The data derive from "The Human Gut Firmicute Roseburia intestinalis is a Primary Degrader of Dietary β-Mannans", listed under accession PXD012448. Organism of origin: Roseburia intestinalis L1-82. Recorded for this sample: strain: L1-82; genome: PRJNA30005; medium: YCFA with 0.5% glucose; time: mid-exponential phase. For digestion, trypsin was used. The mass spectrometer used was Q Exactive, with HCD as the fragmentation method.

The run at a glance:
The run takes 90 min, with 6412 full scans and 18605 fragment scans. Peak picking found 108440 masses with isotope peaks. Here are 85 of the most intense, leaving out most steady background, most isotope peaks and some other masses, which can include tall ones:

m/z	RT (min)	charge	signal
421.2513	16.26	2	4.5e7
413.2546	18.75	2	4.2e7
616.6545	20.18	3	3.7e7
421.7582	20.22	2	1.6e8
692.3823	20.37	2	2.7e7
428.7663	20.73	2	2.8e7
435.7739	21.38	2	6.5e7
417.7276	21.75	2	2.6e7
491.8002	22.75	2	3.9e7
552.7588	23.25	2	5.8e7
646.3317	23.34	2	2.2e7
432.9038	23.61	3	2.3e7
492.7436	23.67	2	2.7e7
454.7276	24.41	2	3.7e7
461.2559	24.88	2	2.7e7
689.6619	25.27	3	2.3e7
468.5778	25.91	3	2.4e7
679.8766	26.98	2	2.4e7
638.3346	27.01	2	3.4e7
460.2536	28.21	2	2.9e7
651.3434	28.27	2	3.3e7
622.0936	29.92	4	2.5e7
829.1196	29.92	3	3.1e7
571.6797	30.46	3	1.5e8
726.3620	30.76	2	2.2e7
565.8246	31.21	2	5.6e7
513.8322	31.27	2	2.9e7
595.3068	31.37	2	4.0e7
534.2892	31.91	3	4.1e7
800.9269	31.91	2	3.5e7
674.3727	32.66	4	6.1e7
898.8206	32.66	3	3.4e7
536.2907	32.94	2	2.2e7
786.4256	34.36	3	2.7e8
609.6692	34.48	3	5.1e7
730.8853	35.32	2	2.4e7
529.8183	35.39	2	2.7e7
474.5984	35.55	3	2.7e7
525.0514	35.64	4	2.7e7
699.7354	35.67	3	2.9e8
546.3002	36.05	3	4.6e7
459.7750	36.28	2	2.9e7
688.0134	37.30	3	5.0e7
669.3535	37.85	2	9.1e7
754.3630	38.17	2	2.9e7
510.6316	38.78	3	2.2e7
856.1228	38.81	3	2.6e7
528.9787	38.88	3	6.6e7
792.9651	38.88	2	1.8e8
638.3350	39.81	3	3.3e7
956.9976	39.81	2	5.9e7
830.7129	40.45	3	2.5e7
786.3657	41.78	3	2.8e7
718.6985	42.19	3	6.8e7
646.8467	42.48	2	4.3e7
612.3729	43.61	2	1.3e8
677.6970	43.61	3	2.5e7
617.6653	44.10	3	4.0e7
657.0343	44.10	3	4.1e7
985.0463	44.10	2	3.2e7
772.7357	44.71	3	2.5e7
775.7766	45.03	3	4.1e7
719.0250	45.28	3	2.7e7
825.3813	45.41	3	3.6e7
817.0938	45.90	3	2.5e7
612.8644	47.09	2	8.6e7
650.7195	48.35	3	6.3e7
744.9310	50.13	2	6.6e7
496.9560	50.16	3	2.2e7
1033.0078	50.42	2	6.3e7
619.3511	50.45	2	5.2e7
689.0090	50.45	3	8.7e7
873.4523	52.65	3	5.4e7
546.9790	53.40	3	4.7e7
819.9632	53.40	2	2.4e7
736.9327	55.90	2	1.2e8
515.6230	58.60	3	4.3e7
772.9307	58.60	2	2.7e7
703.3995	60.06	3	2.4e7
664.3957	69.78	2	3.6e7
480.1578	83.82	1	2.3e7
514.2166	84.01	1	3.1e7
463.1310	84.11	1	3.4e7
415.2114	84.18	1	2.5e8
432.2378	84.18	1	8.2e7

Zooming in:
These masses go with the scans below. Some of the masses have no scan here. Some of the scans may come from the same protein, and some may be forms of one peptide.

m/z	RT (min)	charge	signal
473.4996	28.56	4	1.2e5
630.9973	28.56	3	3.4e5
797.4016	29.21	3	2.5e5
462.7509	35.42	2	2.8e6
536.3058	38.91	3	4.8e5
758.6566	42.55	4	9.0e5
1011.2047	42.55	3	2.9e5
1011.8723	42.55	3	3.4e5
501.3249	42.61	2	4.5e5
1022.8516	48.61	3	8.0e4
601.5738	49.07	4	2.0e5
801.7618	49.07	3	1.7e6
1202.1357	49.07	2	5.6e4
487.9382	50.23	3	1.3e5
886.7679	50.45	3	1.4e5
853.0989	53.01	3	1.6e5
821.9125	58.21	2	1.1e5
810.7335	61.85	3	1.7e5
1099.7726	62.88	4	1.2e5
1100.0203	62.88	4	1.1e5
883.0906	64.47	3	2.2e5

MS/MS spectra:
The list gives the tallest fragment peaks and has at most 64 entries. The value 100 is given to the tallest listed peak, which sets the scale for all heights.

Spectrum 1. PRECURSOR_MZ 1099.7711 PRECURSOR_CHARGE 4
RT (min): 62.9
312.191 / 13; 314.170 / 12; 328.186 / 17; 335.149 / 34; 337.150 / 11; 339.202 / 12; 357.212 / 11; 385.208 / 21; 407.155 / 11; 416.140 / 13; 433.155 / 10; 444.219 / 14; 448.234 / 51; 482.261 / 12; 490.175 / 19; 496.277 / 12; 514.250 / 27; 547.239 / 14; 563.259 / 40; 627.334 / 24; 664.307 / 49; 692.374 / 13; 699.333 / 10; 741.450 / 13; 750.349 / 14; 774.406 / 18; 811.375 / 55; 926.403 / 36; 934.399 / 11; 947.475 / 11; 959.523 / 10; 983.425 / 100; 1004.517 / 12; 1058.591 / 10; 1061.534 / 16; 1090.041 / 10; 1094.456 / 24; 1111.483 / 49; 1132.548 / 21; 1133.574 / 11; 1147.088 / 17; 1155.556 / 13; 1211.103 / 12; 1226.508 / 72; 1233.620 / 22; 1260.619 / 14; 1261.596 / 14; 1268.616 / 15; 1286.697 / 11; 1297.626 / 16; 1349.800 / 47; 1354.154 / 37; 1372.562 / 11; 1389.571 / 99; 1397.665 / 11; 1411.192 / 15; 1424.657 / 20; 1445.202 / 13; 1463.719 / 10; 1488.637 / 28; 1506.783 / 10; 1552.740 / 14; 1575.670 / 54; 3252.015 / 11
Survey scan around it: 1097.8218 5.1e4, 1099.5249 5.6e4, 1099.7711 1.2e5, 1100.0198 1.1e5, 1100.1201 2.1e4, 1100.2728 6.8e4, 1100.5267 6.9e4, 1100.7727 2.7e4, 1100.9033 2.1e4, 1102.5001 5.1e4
Annotated peaks:
335.149	y2+ +C[Carbamidomethyl]R
448.234	y3+ +L
563.259	y4+ +D
664.307	y5+ +T
811.375	y6+ +F
926.403	y7+ +D
983.425	y8+ +G
1111.483	y9+ +Q
1226.508	y10+ +D
1389.571	y11+ +Y
1488.637	y12+ +V
1575.670	y13+ +S
385.208	b4+
514.250	b5+ +E
627.334	b6+ +L
774.406	b7+ +F
1132.548	b10+ +KDD
1261.596	b11+ +E
1424.657	b12+ +Y
1552.740	b13+ +K
947.475	b16++ +LDL
1061.534	b18++ +ID
1090.041	b19++ +G
1211.103	b21++ +LE
1268.616	b22++ +D
1354.154	b24++ +GN
1094.456	y9-NH3+
547.239	y9-H2O++
1445.202	b26-H2O++
357.212	a4+
314.170	int(EAL)
407.155	int(YDQ)
416.140	int(EDGN)
Possible sequences:
#1 AEALELFKDDEYKLDLIDGLEDGNISVYDQGDFTDLC[Carbamidomethyl]R picked at isotope +1 (confidence 95%)
Source protein: Threonine--tRNA ligase (thrS, C7G5W0)

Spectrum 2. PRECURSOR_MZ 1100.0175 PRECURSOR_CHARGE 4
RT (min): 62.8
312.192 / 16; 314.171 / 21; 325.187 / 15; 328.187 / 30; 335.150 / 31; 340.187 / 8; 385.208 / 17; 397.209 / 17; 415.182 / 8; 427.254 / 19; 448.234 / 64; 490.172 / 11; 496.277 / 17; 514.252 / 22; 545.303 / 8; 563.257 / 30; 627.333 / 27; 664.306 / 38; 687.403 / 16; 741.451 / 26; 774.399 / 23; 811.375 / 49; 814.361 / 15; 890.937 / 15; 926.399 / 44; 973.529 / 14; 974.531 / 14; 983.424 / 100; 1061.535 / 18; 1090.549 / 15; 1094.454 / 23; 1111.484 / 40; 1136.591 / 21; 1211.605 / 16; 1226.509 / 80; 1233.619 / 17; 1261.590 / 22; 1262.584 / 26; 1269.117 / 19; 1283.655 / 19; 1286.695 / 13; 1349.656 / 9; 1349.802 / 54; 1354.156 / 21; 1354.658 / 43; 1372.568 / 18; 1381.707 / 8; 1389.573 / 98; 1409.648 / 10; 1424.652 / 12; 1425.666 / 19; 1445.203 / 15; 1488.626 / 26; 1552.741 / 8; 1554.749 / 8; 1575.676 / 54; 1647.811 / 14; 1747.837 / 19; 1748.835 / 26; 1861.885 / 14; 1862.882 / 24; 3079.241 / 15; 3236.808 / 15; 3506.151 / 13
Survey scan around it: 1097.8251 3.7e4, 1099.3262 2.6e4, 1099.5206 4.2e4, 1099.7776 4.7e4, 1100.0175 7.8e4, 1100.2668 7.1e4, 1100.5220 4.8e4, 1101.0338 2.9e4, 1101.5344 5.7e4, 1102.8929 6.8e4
Annotated peaks:
335.150	y2+ +C[Carbamidomethyl]R
448.234	y3+ +L
563.257	y4+ +D
664.306	y5+ +T
811.375	y6+ +F
926.399	y7+ +D
983.424	y8+ +G
1111.484	y9+ +Q
1226.509	y10+ +D
1389.573	y11+ +Y
1488.626	y12+ +V
1575.676	y13+ +S
385.208	b4+
514.252	b5+ +E
627.333	b6+ +L
774.399	b7+ +F
1261.590	b11+
1424.652	b12+ +Y
1552.741	b13+ +K
890.937	b15++ +LD
1061.535	b18++ +LID
1354.156	b24++
1094.454	y9-NH3+
1647.811	b14-H2O+
1445.203	b26-H2O++
314.171	int(EAL)
415.182	int(DGLE)
427.254	int(ALEL)
1262.584	b11+ M+1
1354.658	b24++ M+1
1425.666	b12+ M+1
Possible sequences:
#1 AEALELFKDDEYKLDLIDGLEDGNISVYDQGDFTDLC[Carbamidomethyl]R picked at isotope +2 (confidence 65%)
#2 AEALELFKDDEYKLDLIDGLEDGN[Deamidated]ISVYDQGDFTDLC[Carbamidomethyl]R picked at isotope +1 (confidence 30%)
Source protein: Threonine--tRNA ligase (thrS, C7G5W0)

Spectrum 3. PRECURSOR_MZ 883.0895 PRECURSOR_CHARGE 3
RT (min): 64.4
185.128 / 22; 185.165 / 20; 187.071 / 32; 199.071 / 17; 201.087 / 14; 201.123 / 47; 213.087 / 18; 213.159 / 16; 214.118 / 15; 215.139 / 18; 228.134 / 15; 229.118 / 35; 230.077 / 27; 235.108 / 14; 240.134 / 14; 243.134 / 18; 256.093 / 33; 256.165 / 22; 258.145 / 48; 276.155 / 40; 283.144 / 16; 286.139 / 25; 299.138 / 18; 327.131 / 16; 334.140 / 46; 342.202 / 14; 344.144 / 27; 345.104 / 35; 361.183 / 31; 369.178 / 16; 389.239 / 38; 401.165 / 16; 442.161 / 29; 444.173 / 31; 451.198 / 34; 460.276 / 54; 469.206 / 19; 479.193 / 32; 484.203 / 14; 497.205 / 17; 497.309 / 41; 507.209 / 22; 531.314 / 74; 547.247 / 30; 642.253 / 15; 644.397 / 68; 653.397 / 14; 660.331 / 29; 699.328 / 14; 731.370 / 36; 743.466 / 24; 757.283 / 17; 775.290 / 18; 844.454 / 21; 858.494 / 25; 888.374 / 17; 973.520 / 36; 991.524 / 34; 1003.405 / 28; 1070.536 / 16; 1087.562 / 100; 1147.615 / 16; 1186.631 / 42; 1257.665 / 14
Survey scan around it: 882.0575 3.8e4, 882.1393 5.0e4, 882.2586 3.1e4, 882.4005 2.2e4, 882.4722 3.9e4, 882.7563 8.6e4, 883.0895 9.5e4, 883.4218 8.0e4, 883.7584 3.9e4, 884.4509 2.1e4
Annotated peaks:
276.155	y2+ +EK
389.239	y3+ +I
460.276	y4+ +A
531.314	y5+ +A
644.397	y6+ +I
743.466	y7+ +V
858.494	y8+ +D
973.520	y9+ +D
1087.562	y10+ +N
1186.631	y11+ +V
1257.665	y12+ +A
187.071	b2+ +EG
334.140	b3+ +F
497.205	b4+ +Y
775.290	b6+ +YD
888.374	b7+ +I
1003.405	b8+ +D
258.145	y2-H2O+
1070.536	y10-NH3+
479.193	b4-H2O+
642.253	b5-H2O+
757.283	b6-H2O+
469.206	a4+
185.128	int(IA)
185.165	int(VI-CO)
201.123	int(DI-CO)
213.159	int(VI)
214.118	int(VN)
215.139	int(IE-CO)
229.118	int(DI)
230.077	int(ND)
243.134	int(IE)
256.165	int(IAA)
286.139	int(DLG)
299.138	int(YY-CO)
327.131	int(YY)
342.202	int(IDL)
344.144	int(DID)
345.104	int(NDD)
401.165	int(DLGD)
442.161	int(YYD)
444.173	int(VNDD)
507.209	int(YDID)
Possible sequences:
#1 EGFYYDIDLGDTAVNDDVIAAIEK picked at isotope +1 (confidence 99%)
Source protein: Threonine--tRNA ligase (thrS, C7G5W0)

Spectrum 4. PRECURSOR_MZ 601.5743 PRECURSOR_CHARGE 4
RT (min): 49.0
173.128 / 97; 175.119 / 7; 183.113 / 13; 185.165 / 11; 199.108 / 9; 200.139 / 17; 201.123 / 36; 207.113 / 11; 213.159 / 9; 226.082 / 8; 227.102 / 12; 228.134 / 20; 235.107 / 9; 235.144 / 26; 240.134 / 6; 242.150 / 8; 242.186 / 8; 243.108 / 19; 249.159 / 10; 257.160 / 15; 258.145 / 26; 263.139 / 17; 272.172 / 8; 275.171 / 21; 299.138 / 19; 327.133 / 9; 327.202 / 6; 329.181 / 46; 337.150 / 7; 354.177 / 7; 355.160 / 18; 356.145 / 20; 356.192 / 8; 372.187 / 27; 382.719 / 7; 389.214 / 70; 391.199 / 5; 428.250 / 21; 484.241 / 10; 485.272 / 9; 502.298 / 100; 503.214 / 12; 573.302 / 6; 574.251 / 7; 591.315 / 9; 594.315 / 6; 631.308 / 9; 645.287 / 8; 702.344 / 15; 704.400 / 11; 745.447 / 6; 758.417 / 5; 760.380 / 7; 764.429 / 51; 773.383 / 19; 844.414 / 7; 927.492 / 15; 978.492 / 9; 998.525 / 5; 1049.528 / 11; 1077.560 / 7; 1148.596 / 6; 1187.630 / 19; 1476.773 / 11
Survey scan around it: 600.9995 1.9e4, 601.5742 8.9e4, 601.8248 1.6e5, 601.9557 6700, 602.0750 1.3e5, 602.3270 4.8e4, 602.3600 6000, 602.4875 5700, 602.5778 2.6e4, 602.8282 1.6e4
Annotated peaks:
275.171	y2+ +QK
389.214	y3+ +N
502.298	y4+ +I
764.429	y6+ +YV
382.719	y6++
927.492	y7+ +Y
998.525	y8+ +A
201.123	b2+ +SL
329.181	b3+ +Q
428.250	b4+ +V
591.315	b5+ +Y
704.400	b6+ +L
1187.630	b10+
594.315	b10++
1476.773	b13+ +FAA
257.160	y2-H2O+
258.145	y2-NH3+
372.187	y3-NH3+
485.272	y4-NH3+
183.113	b2-H2O+
573.302	b5-H2O+
173.128	a2+
185.165	int(VI-CO)
199.108	int(PE-CO)
200.139	int(QV-CO)
207.113	int(AY-CO)
213.159	int(VI)
227.102	int(PE)
228.134	int(QV)
235.107	int(AY)
235.144	int(VY-CO)
242.150	int(LQ)
242.186	int(LK)
243.108	int(NQ)
263.139	int(VY)
299.138	int(YY-CO)
327.133	int(YY)
327.202	int(VIN)
356.145	int(PEE)
356.192	int(INQ)
391.199	int(QVY)
484.241	int(KPEE)
503.214	int(PEEF)
574.251	int(PEEFA)
645.287	int(PEEFAA)
Possible sequences:
#1 SLQVYLKPEEFAAYYVINQK (confidence 99%)
Source protein: Uncharacterized protein (RIL182_03480, C7G8B7)

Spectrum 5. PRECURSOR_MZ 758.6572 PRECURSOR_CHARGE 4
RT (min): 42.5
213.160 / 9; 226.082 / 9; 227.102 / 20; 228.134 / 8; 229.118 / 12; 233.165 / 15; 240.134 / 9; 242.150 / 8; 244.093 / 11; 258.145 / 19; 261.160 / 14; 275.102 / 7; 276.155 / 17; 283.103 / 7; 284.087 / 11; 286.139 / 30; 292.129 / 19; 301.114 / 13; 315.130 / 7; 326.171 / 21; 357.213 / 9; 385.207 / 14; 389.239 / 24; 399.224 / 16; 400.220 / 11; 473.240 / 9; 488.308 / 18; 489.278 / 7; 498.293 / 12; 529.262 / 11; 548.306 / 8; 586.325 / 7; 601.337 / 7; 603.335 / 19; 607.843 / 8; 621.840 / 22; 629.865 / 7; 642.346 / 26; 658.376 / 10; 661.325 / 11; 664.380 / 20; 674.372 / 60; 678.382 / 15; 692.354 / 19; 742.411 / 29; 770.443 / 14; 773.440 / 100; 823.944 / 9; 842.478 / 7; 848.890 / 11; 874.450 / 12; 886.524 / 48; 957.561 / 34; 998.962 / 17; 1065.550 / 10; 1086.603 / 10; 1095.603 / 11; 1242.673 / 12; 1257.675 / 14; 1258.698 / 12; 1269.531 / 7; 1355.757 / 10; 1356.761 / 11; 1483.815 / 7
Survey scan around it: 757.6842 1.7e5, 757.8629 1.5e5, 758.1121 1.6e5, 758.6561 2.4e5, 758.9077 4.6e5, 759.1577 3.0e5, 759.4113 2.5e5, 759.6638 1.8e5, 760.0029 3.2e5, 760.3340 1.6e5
Annotated peaks:
276.155	y2+ +EK
389.239	y3+ +I
488.308	y4+ +V
603.335	y5+ +D
674.372	y6+ +A
773.440	y7+ +V
886.524	y8+ +I
957.561	y9+ +A
1086.603	y10+ +E
1257.675	y12+ +GN
400.220	b4+
529.262	b5+ +E
642.346	b6+ +L
770.443	b7+ +K
1095.603	b10+ +PEV
548.306	b10++
1242.673	b11+ +F
621.840	b11++
1355.757	b12+ +I
678.382	b12++
1483.815	b13+ +Q
742.411	b13++
823.944	b14++ +Y
692.354	b18+++
258.145	y2-H2O+
213.160	int(IV)
226.082	int(NE-H2O)
227.102	int(PE)
229.118	int(EV)
233.165	int(FI-CO)
242.150	int(IQ)
244.093	int(NE)
261.160	int(FI)
283.103	int(GNE-H2O)
286.139	int(VAD)
292.129	int(QY)
301.114	int(GNE)
315.130	int(NEA)
326.171	int(PEV)
385.207	int(VADV)
399.224	int(IVAD)
473.240	int(PEVF)
586.325	int(PEVFI)
1356.761	b12+ M+1
Possible sequences:
#1 AAKEELKPEVFIQYQGNEAIVADVIEK (confidence 99%)
Source protein: Uncharacterized protein (RIL182_03480, C7G8B7)

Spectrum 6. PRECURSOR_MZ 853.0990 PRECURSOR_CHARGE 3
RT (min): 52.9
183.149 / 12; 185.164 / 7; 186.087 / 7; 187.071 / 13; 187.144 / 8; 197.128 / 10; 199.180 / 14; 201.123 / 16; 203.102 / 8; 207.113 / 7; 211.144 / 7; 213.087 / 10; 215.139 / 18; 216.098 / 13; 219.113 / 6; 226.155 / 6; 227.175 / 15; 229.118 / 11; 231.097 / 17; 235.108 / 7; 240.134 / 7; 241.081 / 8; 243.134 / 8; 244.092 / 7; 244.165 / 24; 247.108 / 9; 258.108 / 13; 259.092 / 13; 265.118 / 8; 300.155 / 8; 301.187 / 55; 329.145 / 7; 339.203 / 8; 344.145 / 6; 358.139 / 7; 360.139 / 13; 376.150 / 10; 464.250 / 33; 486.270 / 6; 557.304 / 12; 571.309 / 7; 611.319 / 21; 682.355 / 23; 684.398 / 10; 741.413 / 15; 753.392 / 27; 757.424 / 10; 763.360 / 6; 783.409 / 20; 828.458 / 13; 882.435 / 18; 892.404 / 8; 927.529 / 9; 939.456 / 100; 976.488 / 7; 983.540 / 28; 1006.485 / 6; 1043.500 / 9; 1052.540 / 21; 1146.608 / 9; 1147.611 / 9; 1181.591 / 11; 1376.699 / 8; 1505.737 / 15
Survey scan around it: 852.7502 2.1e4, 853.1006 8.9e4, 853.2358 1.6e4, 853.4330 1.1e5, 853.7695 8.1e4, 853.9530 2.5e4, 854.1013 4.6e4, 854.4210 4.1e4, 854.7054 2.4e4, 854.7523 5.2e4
Annotated peaks:
244.165	y2+ +PK
301.187	y3+ +G
464.250	y4+ +Y
611.319	y5+ +F
682.355	y6+ +A
753.392	y7+ +A
882.435	y8+ +E
939.456	y9+ +G
1052.540	y10+ +I
1181.591	y11+ +E
571.309	b5+
684.398	b6+ +I
741.413	b7+ +G
983.540	b9+ +IE
1146.608	b10+ +Y
1376.699	b12+ +TE
1505.737	b13+ +E
226.155	y2-H2O+
211.144	b2-NH3+
187.071	int(GE)
201.123	int(LD-CO)
203.102	int(TE-CO)
213.087	int(TE-H2O)
215.139	int(IE-CO)
219.113	int(AF)
229.118	int(LD)
231.097	int(TE)
241.081	int(EE-H2O)
243.134	int(IE)
247.108	int(YT-H2O)
258.108	int(GEA)
259.092	int(EE)
265.118	int(YT)
300.155	int(GIE)
329.145	int(GEAA)
344.145	int(LDD)
360.139	int(TEE)
1147.611	b10+ M+1
Possible sequences:
#1 KVLDDIGIEYTEEIGEAAFYGPK (confidence 99%)
Source protein: Threonine--tRNA ligase (thrS, C7G5W0)

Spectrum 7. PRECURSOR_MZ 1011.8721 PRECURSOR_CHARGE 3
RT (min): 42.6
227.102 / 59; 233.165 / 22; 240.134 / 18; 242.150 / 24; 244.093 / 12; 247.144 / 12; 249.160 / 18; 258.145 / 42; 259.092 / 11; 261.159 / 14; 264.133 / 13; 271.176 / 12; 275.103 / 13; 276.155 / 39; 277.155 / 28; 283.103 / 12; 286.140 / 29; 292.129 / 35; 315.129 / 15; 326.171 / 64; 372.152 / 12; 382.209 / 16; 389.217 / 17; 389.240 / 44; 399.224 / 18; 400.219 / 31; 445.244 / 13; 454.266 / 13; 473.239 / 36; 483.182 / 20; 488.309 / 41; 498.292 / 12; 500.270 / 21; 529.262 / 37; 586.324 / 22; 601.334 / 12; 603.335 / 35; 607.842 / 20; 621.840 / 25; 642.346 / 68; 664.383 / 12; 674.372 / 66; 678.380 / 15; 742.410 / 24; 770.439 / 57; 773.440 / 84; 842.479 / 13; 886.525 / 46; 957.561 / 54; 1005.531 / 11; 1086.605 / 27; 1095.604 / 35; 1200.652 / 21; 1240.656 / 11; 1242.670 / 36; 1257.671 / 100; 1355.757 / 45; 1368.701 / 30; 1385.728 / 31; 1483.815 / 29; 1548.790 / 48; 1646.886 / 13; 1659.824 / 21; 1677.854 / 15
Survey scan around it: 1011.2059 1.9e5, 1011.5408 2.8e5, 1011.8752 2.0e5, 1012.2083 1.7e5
Annotated peaks:
276.155	y2+ +EK
389.240	y3+ +I
488.309	y4+ +V
603.335	y5+ +D
674.372	y6+ +A
773.440	y7+ +V
886.525	y8+ +I
957.561	y9+ +A
1086.605	y10+ +E
1200.652	y11+ +N
1257.671	y12+ +G
1385.728	y13+ +Q
1548.790	y14+ +Y
271.176	b3+ +AAK
400.219	b4+ +E
529.262	b5+ +E
642.346	b6+ +L
770.439	b7+ +K
1095.604	b10+ +PEV
1242.670	b11+ +F
621.840	b11++
1355.757	b12+ +I
678.380	b12++
1483.815	b13+ +Q
742.410	b13++
1646.886	b14+ +Y
258.145	y2-H2O+
1368.701	y13-NH3+
1659.824	y15-NH3+
382.209	b4-H2O+
1005.531	parent-NH3+++
227.102	int(PE)
233.165	int(FI-CO)
242.150	int(IQ)
244.093	int(NE)
247.144	int(VF)
259.092	int(EE)
261.159	int(FI)
264.133	int(QY-CO)
286.140	int(VAD)
292.129	int(QY)
315.129	int(NEA)
326.171	int(PEV)
372.152	int(GNEA)
389.217	int(FIQ)
399.224	int(IVAD)
454.266	int(KPEV)
473.239	int(PEVF)
500.270	int(KEEL)
586.324	int(PEVFI)
Possible sequences:
#1 AAKEELKPEVFIQYQGNEAIVADVIEK picked at isotope +2 (confidence 99%)
Source protein: Uncharacterized protein (RIL182_03480, C7G8B7)

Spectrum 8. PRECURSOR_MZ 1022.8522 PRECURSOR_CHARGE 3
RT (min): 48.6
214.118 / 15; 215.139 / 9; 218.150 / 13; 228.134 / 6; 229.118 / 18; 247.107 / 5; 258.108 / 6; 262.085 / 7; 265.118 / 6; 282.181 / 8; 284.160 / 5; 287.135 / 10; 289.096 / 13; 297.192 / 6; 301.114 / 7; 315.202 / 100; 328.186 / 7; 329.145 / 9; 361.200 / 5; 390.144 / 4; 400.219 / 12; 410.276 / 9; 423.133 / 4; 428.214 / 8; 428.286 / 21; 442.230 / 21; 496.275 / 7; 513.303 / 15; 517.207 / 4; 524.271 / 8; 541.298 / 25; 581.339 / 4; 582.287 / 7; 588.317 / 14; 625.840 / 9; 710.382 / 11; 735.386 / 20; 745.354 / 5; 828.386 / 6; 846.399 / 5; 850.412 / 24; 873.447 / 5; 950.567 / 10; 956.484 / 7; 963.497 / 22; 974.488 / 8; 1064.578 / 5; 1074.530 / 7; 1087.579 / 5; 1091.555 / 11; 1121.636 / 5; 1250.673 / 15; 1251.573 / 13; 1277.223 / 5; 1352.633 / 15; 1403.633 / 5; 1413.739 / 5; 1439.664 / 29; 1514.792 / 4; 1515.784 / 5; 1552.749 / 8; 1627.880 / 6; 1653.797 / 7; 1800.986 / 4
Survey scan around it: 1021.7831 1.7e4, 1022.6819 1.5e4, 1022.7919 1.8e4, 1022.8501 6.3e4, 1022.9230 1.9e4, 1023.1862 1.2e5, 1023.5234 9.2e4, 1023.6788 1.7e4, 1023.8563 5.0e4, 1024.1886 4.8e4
Annotated peaks:
218.150	y2+ +AK
315.202	y3+ +P
428.286	y4+ +L
588.317	y5+ +C[Carbamidomethyl]
735.386	y6+ +F
850.412	y7+ +D
963.497	y8+ +L
1091.555	y9+ +Q
1352.633	y11+ +TC[Carbamidomethyl]
1439.664	y12+ +S
1552.749	y13+ +L
1653.797	y14+ +T
229.118	b2+ +LD
328.186	b3+ +V
442.230	b4+ +N
541.298	b5+ +V
950.567	b9+
1121.636	b11+ +GN
1250.673	b12+ +E
625.840	b12++
1413.739	b13+ +Y
1514.792	b14+ +T
1627.880	b15+ +L
297.192	y3-H2O+
410.276	y4-H2O+
1074.530	y9-NH3+
524.271	b5-NH3+
513.303	a5+
214.118	int(VN)
215.139	int(TL)
247.107	int(YT-H2O)
262.085	int(TC[Carbamidomethyl])
265.118	int(YT)
282.181	int(PAI)
289.096	int(C[Carbamidomethyl]Q)
301.114	int(GNE)
329.145	int(DVN)
390.144	int(TC[Carbamidomethyl]Q)
423.133	int(DFC[Carbamidomethyl])
428.214	int(DVNV)
517.207	int(C[Carbamidomethyl]QLD)
582.287	int(PAIGNE)
1515.784	b14+ M+1
Possible sequences:
#1 LDVNVKPAIGNEYTLSTC[Carbamidomethyl]QLDFC[Carbamidomethyl]LPAK (confidence 99%)
Source protein: Threonine--tRNA ligase (thrS, C7G5W0)

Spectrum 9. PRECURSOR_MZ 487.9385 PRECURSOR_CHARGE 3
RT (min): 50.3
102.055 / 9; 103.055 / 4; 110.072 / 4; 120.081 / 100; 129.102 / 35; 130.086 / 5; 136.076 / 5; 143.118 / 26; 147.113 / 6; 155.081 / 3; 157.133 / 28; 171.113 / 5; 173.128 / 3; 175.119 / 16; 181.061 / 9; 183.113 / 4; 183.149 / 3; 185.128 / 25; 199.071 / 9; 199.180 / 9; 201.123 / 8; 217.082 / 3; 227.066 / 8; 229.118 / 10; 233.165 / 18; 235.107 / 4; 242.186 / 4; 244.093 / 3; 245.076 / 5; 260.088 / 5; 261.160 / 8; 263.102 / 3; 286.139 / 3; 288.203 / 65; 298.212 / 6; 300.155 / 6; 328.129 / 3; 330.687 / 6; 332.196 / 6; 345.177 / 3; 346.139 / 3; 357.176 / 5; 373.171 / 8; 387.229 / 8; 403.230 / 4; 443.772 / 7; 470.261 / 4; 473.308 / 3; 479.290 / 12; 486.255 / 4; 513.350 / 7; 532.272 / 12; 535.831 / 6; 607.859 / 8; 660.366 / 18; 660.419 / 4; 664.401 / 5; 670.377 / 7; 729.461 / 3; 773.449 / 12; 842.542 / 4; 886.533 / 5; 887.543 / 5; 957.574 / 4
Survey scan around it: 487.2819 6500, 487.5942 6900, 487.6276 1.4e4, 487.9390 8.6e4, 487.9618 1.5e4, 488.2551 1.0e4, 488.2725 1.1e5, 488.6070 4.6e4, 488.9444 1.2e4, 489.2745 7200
Annotated peaks:
175.119	y1+ +R
288.203	y2+ +I
403.230	y3+ +D
532.272	y4+ +E
660.366	y5+ +K
330.687	y5++
773.449	y6+ +L
387.229	y6++
886.533	y7+ +L
443.772	y7++
957.574	y8+ +A
479.290	y8++
535.831	y9++ +L
245.076	b2+ +ED
227.066	b2-H2O+
102.055	a1+
217.082	a2+
157.133	int(LA-CO)
185.128	int(LA)
201.123	int(DI-CO)
229.118	int(DI)
233.165	int(FL-CO)
235.107	int(DF-CO)
242.186	int(LK)
261.160	int(FL)
263.102	int(DF)
298.212	int(LAL)
332.196	int(FLA)
373.171	int(KED)
486.255	int(LKED)
120.081	Imm-F
887.543	y7+ M+1
Possible sequences:
#1 EDFLALLKEDIR (confidence 99%)
Source protein: Threonine--tRNA ligase (thrS, C7G5W0)

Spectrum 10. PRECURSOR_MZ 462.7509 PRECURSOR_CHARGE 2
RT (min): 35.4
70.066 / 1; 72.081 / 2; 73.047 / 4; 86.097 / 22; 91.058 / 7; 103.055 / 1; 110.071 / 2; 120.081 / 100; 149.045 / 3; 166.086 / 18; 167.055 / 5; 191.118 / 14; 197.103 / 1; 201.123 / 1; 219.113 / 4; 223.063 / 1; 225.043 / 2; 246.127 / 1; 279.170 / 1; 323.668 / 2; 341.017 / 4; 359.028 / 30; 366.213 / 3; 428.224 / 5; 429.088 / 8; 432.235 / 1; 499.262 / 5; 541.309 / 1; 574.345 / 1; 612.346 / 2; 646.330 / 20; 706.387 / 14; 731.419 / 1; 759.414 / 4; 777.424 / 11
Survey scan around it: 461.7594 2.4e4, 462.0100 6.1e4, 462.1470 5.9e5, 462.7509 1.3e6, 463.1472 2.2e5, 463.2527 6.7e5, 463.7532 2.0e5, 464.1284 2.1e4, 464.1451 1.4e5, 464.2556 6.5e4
Annotated peaks:
166.086	y1+ +F
279.170	y2+ +L
706.387	y6+
777.424	y7+ +A
219.113	b2+ +FA
432.235	b4+ +GR
646.330	b6+ +VD
323.668	b6++
759.414	b7+ +L
191.118	a2+
731.419	a7+
428.224	int(GRVD)
72.081	Imm-V
86.097	Imm-L/I
120.081	Imm-F
Possible sequences:
#1 FAGRVDLF (confidence 99%)
Source protein: Uncharacterized protein (RIL182_03480, C7G8B7)

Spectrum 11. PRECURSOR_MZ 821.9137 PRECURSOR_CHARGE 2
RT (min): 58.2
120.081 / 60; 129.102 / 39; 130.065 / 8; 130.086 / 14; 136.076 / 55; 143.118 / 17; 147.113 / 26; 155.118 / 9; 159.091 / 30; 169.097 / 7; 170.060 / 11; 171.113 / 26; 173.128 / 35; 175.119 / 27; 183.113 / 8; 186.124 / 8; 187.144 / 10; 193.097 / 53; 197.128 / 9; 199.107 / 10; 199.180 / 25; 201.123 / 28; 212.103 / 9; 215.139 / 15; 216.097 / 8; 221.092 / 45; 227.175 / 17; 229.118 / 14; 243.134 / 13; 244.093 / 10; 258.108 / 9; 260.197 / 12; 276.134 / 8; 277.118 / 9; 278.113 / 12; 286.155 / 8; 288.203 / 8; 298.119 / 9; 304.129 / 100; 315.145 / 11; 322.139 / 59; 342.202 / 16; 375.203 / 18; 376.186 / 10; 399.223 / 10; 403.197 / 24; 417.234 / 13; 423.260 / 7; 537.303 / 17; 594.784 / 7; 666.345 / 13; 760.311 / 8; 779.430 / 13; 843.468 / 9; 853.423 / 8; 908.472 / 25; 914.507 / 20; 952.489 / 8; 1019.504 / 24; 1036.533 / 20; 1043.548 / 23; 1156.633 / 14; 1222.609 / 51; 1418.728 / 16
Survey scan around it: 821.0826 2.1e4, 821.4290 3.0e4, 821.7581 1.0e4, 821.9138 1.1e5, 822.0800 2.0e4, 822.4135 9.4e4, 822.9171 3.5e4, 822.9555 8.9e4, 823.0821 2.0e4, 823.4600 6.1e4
Annotated peaks:
147.113	y1+ +K
260.197	y2+ +I
423.260	y3+ +Y
537.303	y4+ +N
666.345	y5+ +E
779.430	y6+ +L
908.472	y7+ +E
1036.533	y8+ +Q
1222.609	y9+ +W
221.092	b2+ +GY
322.139	b3+ +T
129.102	y1-H2O+
130.086	y1-NH3+
1019.504	y8-NH3+
304.129	b3-H2O+
403.197	b4-H2O+
193.097	a2+
173.128	int(TV-CO)
183.113	int(TV-H2O)
201.123	int(TV)
215.139	int(EL-CO)
216.097	int(EN-CO)
243.134	int(EL)
244.093	int(EN)
258.108	int(QE)
278.113	int(NY)
286.155	int(VW)
315.145	int(WQ)
136.076	Imm-Y
159.091	Imm-W
Possible sequences:
#1 GYTVWQELENYIK (confidence 99%)
Source protein: Threonine--tRNA ligase (thrS, C7G5W0)

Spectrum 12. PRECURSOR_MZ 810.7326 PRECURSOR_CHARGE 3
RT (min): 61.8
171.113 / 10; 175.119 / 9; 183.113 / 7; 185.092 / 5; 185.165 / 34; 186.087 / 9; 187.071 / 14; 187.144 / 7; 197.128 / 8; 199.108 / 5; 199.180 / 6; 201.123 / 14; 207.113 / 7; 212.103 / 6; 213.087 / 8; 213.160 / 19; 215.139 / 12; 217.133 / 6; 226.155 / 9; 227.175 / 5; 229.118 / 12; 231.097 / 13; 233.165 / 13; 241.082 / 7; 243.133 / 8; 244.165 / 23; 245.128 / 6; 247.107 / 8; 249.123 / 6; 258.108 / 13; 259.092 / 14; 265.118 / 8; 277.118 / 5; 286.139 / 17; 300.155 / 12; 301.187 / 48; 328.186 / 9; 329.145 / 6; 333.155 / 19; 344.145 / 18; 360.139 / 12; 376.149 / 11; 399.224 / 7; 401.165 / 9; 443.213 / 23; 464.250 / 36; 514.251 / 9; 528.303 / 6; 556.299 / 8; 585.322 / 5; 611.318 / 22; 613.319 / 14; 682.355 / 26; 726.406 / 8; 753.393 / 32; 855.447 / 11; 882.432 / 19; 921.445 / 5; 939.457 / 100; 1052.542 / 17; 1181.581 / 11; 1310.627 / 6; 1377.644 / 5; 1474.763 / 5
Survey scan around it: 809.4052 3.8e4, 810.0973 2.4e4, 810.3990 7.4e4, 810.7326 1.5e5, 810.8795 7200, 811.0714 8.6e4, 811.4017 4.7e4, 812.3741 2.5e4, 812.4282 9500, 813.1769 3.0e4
Annotated peaks:
244.165	y2+ +PK
301.187	y3+ +G
464.250	y4+ +Y
611.318	y5+ +F
682.355	y6+ +A
753.393	y7+ +A
882.432	y8+ +E
939.457	y9+ +G
1052.542	y10+ +I
1181.581	y11+ +E
1310.627	y12+ +E
213.160	b2+ +VL
328.186	b3+ +D
443.213	b4+ +D
556.299	b5+ +I
613.319	b6+ +G
726.406	b7+ +I
855.447	b8+ +E
1377.644	b12+
226.155	y2-H2O+
921.445	y9-H2O+
185.165	a2+
528.303	a5+
585.322	a6+
171.113	int(IG)
187.071	int(GE)
201.123	int(LD-CO)
213.087	int(TE-H2O)
215.139	int(IE-CO)
229.118	int(LD)
231.097	int(TE)
241.082	int(EE-H2O)
243.133	int(IE)
247.107	int(YT-H2O)
258.108	int(GEA)
259.092	int(EE)
265.118	int(YT)
286.139	int(DIG)
300.155	int(GIE)
329.145	int(GEAA)
344.145	int(LDD)
360.139	int(TEE)
399.224	int(DIGI)
401.165	int(DDIG)
Possible sequences:
#1 VLDDIGIEYTEEIGEAAFYGPK picked at isotope +1 (confidence 99%)
Source protein: Threonine--tRNA ligase (thrS, C7G5W0)

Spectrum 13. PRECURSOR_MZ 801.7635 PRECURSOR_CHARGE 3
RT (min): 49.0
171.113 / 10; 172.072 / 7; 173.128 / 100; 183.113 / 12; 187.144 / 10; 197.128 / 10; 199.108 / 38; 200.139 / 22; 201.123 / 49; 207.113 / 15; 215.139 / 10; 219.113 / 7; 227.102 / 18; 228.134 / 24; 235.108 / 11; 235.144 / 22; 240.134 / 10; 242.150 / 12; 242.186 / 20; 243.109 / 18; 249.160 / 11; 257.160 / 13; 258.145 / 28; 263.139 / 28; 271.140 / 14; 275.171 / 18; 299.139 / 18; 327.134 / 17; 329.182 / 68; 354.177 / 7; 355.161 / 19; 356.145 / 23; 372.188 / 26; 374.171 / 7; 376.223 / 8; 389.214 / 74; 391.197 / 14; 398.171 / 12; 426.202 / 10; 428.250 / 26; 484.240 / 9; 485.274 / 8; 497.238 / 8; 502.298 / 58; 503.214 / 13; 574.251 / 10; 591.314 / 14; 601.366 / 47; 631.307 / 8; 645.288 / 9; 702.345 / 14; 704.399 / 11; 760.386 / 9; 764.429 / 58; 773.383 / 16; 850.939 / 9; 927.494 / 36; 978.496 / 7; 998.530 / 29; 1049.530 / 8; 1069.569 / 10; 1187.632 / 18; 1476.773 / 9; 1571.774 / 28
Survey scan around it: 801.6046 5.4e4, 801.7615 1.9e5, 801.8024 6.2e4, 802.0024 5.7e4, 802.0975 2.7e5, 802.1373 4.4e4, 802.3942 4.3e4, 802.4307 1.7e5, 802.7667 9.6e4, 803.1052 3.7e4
The same neutral mass as scan 4, at another charge and at about the same time. The peaks in common include that scan's b10+, b13+, y2+, y3+, y4+, y6+, y7+ and y8+.
Annotated peaks:
275.171	y2+ +QK
389.214	y3+ +N
502.298	y4+ +I
601.366	y5+ +V
764.429	y6+ +Y
927.494	y7+ +Y
998.530	y8+ +A
1069.569	y9+ +A
1571.774	y13+
201.123	b2+ +SL
329.182	b3+ +Q
428.250	b4+ +V
591.314	b5+ +Y
704.399	b6+ +L
1187.632	b10+
1476.773	b13+ +FAA
257.160	y2-H2O+
258.145	y2-NH3+
372.188	y3-NH3+
485.274	y4-NH3+
183.113	b2-H2O+
173.128	a2+
199.108	int(PE-CO)
200.139	int(QV-CO)
207.113	int(AY-CO)
219.113	int(FA)
227.102	int(PE)
228.134	int(QV)
235.108	int(AY)
235.144	int(VY-CO)
242.150	int(LQ)
242.186	int(LK)
243.109	int(NQ)
263.139	int(VY)
299.139	int(YY-CO)
327.134	int(YY)
356.145	int(PEE)
376.223	int(VYL)
391.197	int(QVY)
398.171	int(AYY)
426.202	int(YYV)
484.240	int(KPEE)
497.238	int(AYYV)
503.214	int(PEEF)
574.251	int(PEEFA)
645.288	int(PEEFAA)
Possible sequences:
#1 SLQVYLKPEEFAAYYVINQK (confidence 99%)
Source protein: Uncharacterized protein (RIL182_03480, C7G8B7)

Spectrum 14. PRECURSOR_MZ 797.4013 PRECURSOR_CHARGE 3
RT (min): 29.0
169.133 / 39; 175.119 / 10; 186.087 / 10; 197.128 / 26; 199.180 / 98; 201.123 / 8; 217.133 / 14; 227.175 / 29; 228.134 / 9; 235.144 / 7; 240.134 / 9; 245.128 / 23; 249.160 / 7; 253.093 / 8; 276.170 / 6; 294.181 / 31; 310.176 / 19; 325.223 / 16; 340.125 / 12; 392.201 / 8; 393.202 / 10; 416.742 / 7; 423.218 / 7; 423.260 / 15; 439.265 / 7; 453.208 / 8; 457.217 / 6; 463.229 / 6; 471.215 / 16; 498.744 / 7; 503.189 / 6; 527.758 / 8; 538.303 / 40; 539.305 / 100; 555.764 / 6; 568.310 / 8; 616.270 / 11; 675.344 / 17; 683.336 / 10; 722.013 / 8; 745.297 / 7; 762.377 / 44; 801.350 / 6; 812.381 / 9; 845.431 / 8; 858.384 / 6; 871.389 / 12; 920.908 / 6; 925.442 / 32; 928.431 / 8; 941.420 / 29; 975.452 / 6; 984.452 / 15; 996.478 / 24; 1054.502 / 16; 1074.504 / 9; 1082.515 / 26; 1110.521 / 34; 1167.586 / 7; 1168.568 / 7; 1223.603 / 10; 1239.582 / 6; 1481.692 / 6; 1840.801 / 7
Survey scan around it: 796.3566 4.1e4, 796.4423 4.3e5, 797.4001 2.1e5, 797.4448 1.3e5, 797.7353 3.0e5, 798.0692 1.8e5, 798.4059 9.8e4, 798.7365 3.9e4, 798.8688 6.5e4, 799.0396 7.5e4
Annotated peaks:
310.176	y2+ +YK
423.260	y3+ +L
675.344	y5+ +HD
762.377	y6+ +S
925.442	y7+ +Y
463.229	y7++
996.478	y8+ +A
498.744	y8++
1110.521	y9+ +N
555.764	y9++
1223.603	y10+ +L
1481.692	y12+ +EE
1082.515	y18++
722.013	y18+++
227.175	b2+ +IL
1167.586	b10+
199.180	a2+
325.223	int(PVK)
340.125	int(SHD)
439.265	int(PVKN)
453.208	int(SHDL)
503.189	int(YSHD)
568.310	int(PVKNE)
683.336	int(PVKNED)
Possible sequences:
#1 ILPVKNEDEELNAYSHDLYK (confidence 99%)
Source protein: Threonine--tRNA ligase (thrS, C7G5W0)

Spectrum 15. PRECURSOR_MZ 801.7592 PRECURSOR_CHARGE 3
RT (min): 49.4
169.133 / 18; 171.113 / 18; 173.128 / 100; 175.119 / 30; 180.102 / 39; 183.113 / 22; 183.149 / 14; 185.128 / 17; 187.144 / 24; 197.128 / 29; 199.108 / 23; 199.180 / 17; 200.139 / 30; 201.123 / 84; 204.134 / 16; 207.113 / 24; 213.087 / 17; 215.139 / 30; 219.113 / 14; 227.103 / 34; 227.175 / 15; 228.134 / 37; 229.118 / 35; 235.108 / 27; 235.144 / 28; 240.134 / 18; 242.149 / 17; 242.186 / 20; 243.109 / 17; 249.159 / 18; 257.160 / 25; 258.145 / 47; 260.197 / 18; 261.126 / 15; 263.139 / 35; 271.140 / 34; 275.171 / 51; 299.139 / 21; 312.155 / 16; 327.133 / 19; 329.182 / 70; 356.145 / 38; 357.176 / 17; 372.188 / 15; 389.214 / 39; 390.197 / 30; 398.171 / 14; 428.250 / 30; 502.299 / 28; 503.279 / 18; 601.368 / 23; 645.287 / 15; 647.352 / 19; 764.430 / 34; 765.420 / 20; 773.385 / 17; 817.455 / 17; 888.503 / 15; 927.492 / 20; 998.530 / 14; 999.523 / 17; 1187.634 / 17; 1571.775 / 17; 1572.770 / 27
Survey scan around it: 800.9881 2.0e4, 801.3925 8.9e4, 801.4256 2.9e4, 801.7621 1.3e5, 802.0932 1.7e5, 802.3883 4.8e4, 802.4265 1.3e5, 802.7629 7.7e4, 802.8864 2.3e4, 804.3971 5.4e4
The same neutral mass as scan 4, in a different charge state and at about the same time. Recurring here: scan 4's b4+, b10+, y2+, y3+, y4+, y6+, y7+ and y8+.
Annotated peaks:
275.171	y2+ +QK
389.214	y3+ +N
502.299	y4+ +I
601.368	y5+ +V
764.430	y6+ +Y
927.492	y7+ +Y
998.530	y8+ +A
1571.775	y13+
201.123	b2+ +SL
329.182	b3+ +Q
428.250	b4+ +V
1187.634	b10+
257.160	y2-H2O+
258.145	y2-NH3+
372.188	y3-NH3+
183.113	b2-H2O+
312.155	b3-NH3+
999.523	b17-NH3++
173.128	a2+
356.145	int(PEE)
398.171	int(AYY)
645.287	int(PEEFAA)
1572.770	y13+ M+1
Possible sequences:
#1 SLQVYLKPEEFAAYYVINQK (confidence 99%)
Source protein: Uncharacterized protein (RIL182_03480, C7G8B7)

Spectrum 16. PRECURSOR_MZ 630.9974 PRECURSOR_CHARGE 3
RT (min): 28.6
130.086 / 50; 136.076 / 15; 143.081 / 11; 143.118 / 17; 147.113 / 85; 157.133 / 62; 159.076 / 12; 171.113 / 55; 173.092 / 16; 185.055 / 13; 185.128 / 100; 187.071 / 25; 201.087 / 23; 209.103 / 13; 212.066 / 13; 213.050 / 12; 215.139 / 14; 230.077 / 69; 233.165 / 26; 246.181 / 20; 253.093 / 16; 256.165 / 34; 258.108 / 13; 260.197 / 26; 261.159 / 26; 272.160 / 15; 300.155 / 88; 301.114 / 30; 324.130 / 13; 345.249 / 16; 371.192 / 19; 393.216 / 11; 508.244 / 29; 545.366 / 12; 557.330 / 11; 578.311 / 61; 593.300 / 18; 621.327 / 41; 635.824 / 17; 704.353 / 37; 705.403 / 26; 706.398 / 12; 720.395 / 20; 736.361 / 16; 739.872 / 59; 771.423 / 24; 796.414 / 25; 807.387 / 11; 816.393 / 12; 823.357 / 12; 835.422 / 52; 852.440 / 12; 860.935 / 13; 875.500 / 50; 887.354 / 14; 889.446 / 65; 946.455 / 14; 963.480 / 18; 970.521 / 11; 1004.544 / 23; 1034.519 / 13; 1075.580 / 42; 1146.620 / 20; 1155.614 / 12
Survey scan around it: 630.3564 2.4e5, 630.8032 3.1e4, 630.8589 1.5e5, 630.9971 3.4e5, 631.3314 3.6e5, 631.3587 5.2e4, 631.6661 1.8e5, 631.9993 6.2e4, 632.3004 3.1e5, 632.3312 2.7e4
Annotated peaks:
147.113	y1+ +K
260.197	y2+ +L
852.440	y8+
1155.614	y10+ +FR
578.311	y10++
635.824	y11++ +D
704.353	y12++ +H
739.872	y13++ +A
796.414	y14++ +I
860.935	y15++ +E
889.446	y16++ +G
593.300	y16+++
171.113	b2+ +IG
300.155	b3+ +E
736.361	b7+
816.393	b15++
130.086	y1-NH3+
835.422	y8-NH3+
807.387	b15-H2O++
143.118	a2+
272.160	a3+
157.133	int(IA-CO)
159.076	int(AS)
173.092	int(EA-CO)
185.128	int(IA)
187.071	int(GE)
201.087	int(EA)
209.103	int(AH)
215.139	int(TL)
253.093	int(HD)
324.130	int(AHD)
371.192	int(GEIA)
Possible sequences:
#1 IGEIAHDFRFEASGTLK (confidence 99%)
Source protein: Threonine--tRNA ligase (thrS, C7G5W0)

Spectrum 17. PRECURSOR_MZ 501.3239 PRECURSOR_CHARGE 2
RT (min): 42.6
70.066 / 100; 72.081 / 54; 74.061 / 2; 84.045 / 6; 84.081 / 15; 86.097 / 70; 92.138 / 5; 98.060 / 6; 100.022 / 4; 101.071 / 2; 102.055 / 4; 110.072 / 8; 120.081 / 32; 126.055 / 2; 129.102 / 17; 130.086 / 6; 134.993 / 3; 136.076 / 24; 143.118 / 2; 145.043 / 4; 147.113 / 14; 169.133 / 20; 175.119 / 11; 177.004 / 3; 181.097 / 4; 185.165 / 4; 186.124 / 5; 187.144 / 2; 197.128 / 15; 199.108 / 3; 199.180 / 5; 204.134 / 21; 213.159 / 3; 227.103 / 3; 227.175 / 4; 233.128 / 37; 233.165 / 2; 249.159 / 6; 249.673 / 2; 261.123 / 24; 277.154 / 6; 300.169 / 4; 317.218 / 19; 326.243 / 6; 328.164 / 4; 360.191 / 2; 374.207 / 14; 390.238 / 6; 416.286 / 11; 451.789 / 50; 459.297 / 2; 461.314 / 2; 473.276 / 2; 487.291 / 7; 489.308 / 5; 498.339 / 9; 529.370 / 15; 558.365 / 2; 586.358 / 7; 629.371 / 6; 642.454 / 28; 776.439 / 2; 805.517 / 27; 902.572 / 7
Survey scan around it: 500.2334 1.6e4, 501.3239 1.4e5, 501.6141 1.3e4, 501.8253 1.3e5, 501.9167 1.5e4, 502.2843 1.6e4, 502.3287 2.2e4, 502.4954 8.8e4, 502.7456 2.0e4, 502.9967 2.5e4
Annotated peaks:
147.113	y1+ +K
204.134	y2+ +G
317.218	y3+ +L
416.286	y4+ +V
529.370	y5+ +L
642.454	y6+ +L
805.517	y7+ +Y
902.572	y8+ +P
451.789	y8++
197.128	b2+ +VP
360.191	b3+ +Y
473.276	b4+ +L
586.358	b5+ +L
129.102	y1-H2O+
130.086	y1-NH3+
186.124	y2-H2O+
169.133	a2+
558.365	a5+
185.165	int(LV-CO)
199.180	int(LL-CO)
213.159	int(LV)
227.175	int(LL)
233.128	int(PY-CO)
249.159	int(YL-CO)
261.123	int(PY)
277.154	int(YL)
326.243	int(LLV)
374.207	int(PYL)
390.238	int(YLL)
487.291	int(PYLL)
489.308	int(YLLV)
70.066	Imm-P
72.081	Imm-V
84.081	Imm-K-NH3
86.097	Imm-L/I
136.076	Imm-Y
Possible sequences:
#1 VPYLLVLGK (confidence 99%)
Source protein: Threonine--tRNA ligase (thrS, C7G5W0)

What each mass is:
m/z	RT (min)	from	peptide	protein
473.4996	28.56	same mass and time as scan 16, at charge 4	IGEIAHDFRFEASGTLK	thrS
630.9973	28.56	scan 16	IGEIAHDFRFEASGTLK	thrS
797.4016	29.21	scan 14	ILPVKNEDEELNAYSHDLYK	thrS
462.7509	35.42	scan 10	FAGRVDLF	Uncharacterized protein (C7G8B7)
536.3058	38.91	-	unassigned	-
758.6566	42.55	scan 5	AAKEELKPEVFIQYQGNEAIVADVIEK	Uncharacterized protein (C7G8B7)
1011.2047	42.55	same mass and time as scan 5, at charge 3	AAKEELKPEVFIQYQGNEAIVADVIEK	Uncharacterized protein (C7G8B7)
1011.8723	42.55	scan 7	AAKEELKPEVFIQYQGNEAIVADVIEK picked at isotope +2	Uncharacterized protein (C7G8B7)
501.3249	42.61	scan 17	VPYLLVLGK	thrS
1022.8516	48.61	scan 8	LDVNVKPAIGNEYTLSTC[Carbamidomethyl]QLDFC[Carbamidomethyl]LPAK	thrS
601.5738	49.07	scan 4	SLQVYLKPEEFAAYYVINQK	Uncharacterized protein (C7G8B7)
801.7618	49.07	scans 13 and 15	SLQVYLKPEEFAAYYVINQK	Uncharacterized protein (C7G8B7)
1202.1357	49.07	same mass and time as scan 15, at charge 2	SLQVYLKPEEFAAYYVINQK	Uncharacterized protein (C7G8B7)
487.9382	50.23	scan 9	EDFLALLKEDIR	thrS
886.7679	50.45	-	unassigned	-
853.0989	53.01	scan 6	KVLDDIGIEYTEEIGEAAFYGPK	thrS
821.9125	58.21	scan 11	GYTVWQELENYIK	thrS
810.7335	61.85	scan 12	VLDDIGIEYTEEIGEAAFYGPK picked at isotope +1	thrS
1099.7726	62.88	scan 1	AEALELFKDDEYKLDLIDGLEDGNISVYDQGDFTDLC[Carbamidomethyl]R picked at isotope +1	thrS
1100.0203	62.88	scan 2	AEALELFKDDEYKLDLIDGLEDGNISVYDQGDFTDLC[Carbamidomethyl]R picked at isotope +2 (uncertain)	thrS
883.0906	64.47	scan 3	EGFYYDIDLGDTAVNDDVIAAIEK picked at isotope +1	thrS

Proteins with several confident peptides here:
- Scans 1, 2, 3, 6, 8, 9, 11, 12, 14, 16 and 17: 10 peptides of Threonine--tRNA ligase (thrS, C7G5W0). These scans cover residues 42-65, 85-122, 210-222, 296-312, 388-437, 489-508, 538-546 and 570-581 of its 591 residues.
- Scans 4, 5, 7, 10, 13 and 15: 3 peptides of Uncharacterized protein (RIL182_03480, C7G8B7). These scans cover residues 111-137 and 154-181 of its 181 residues.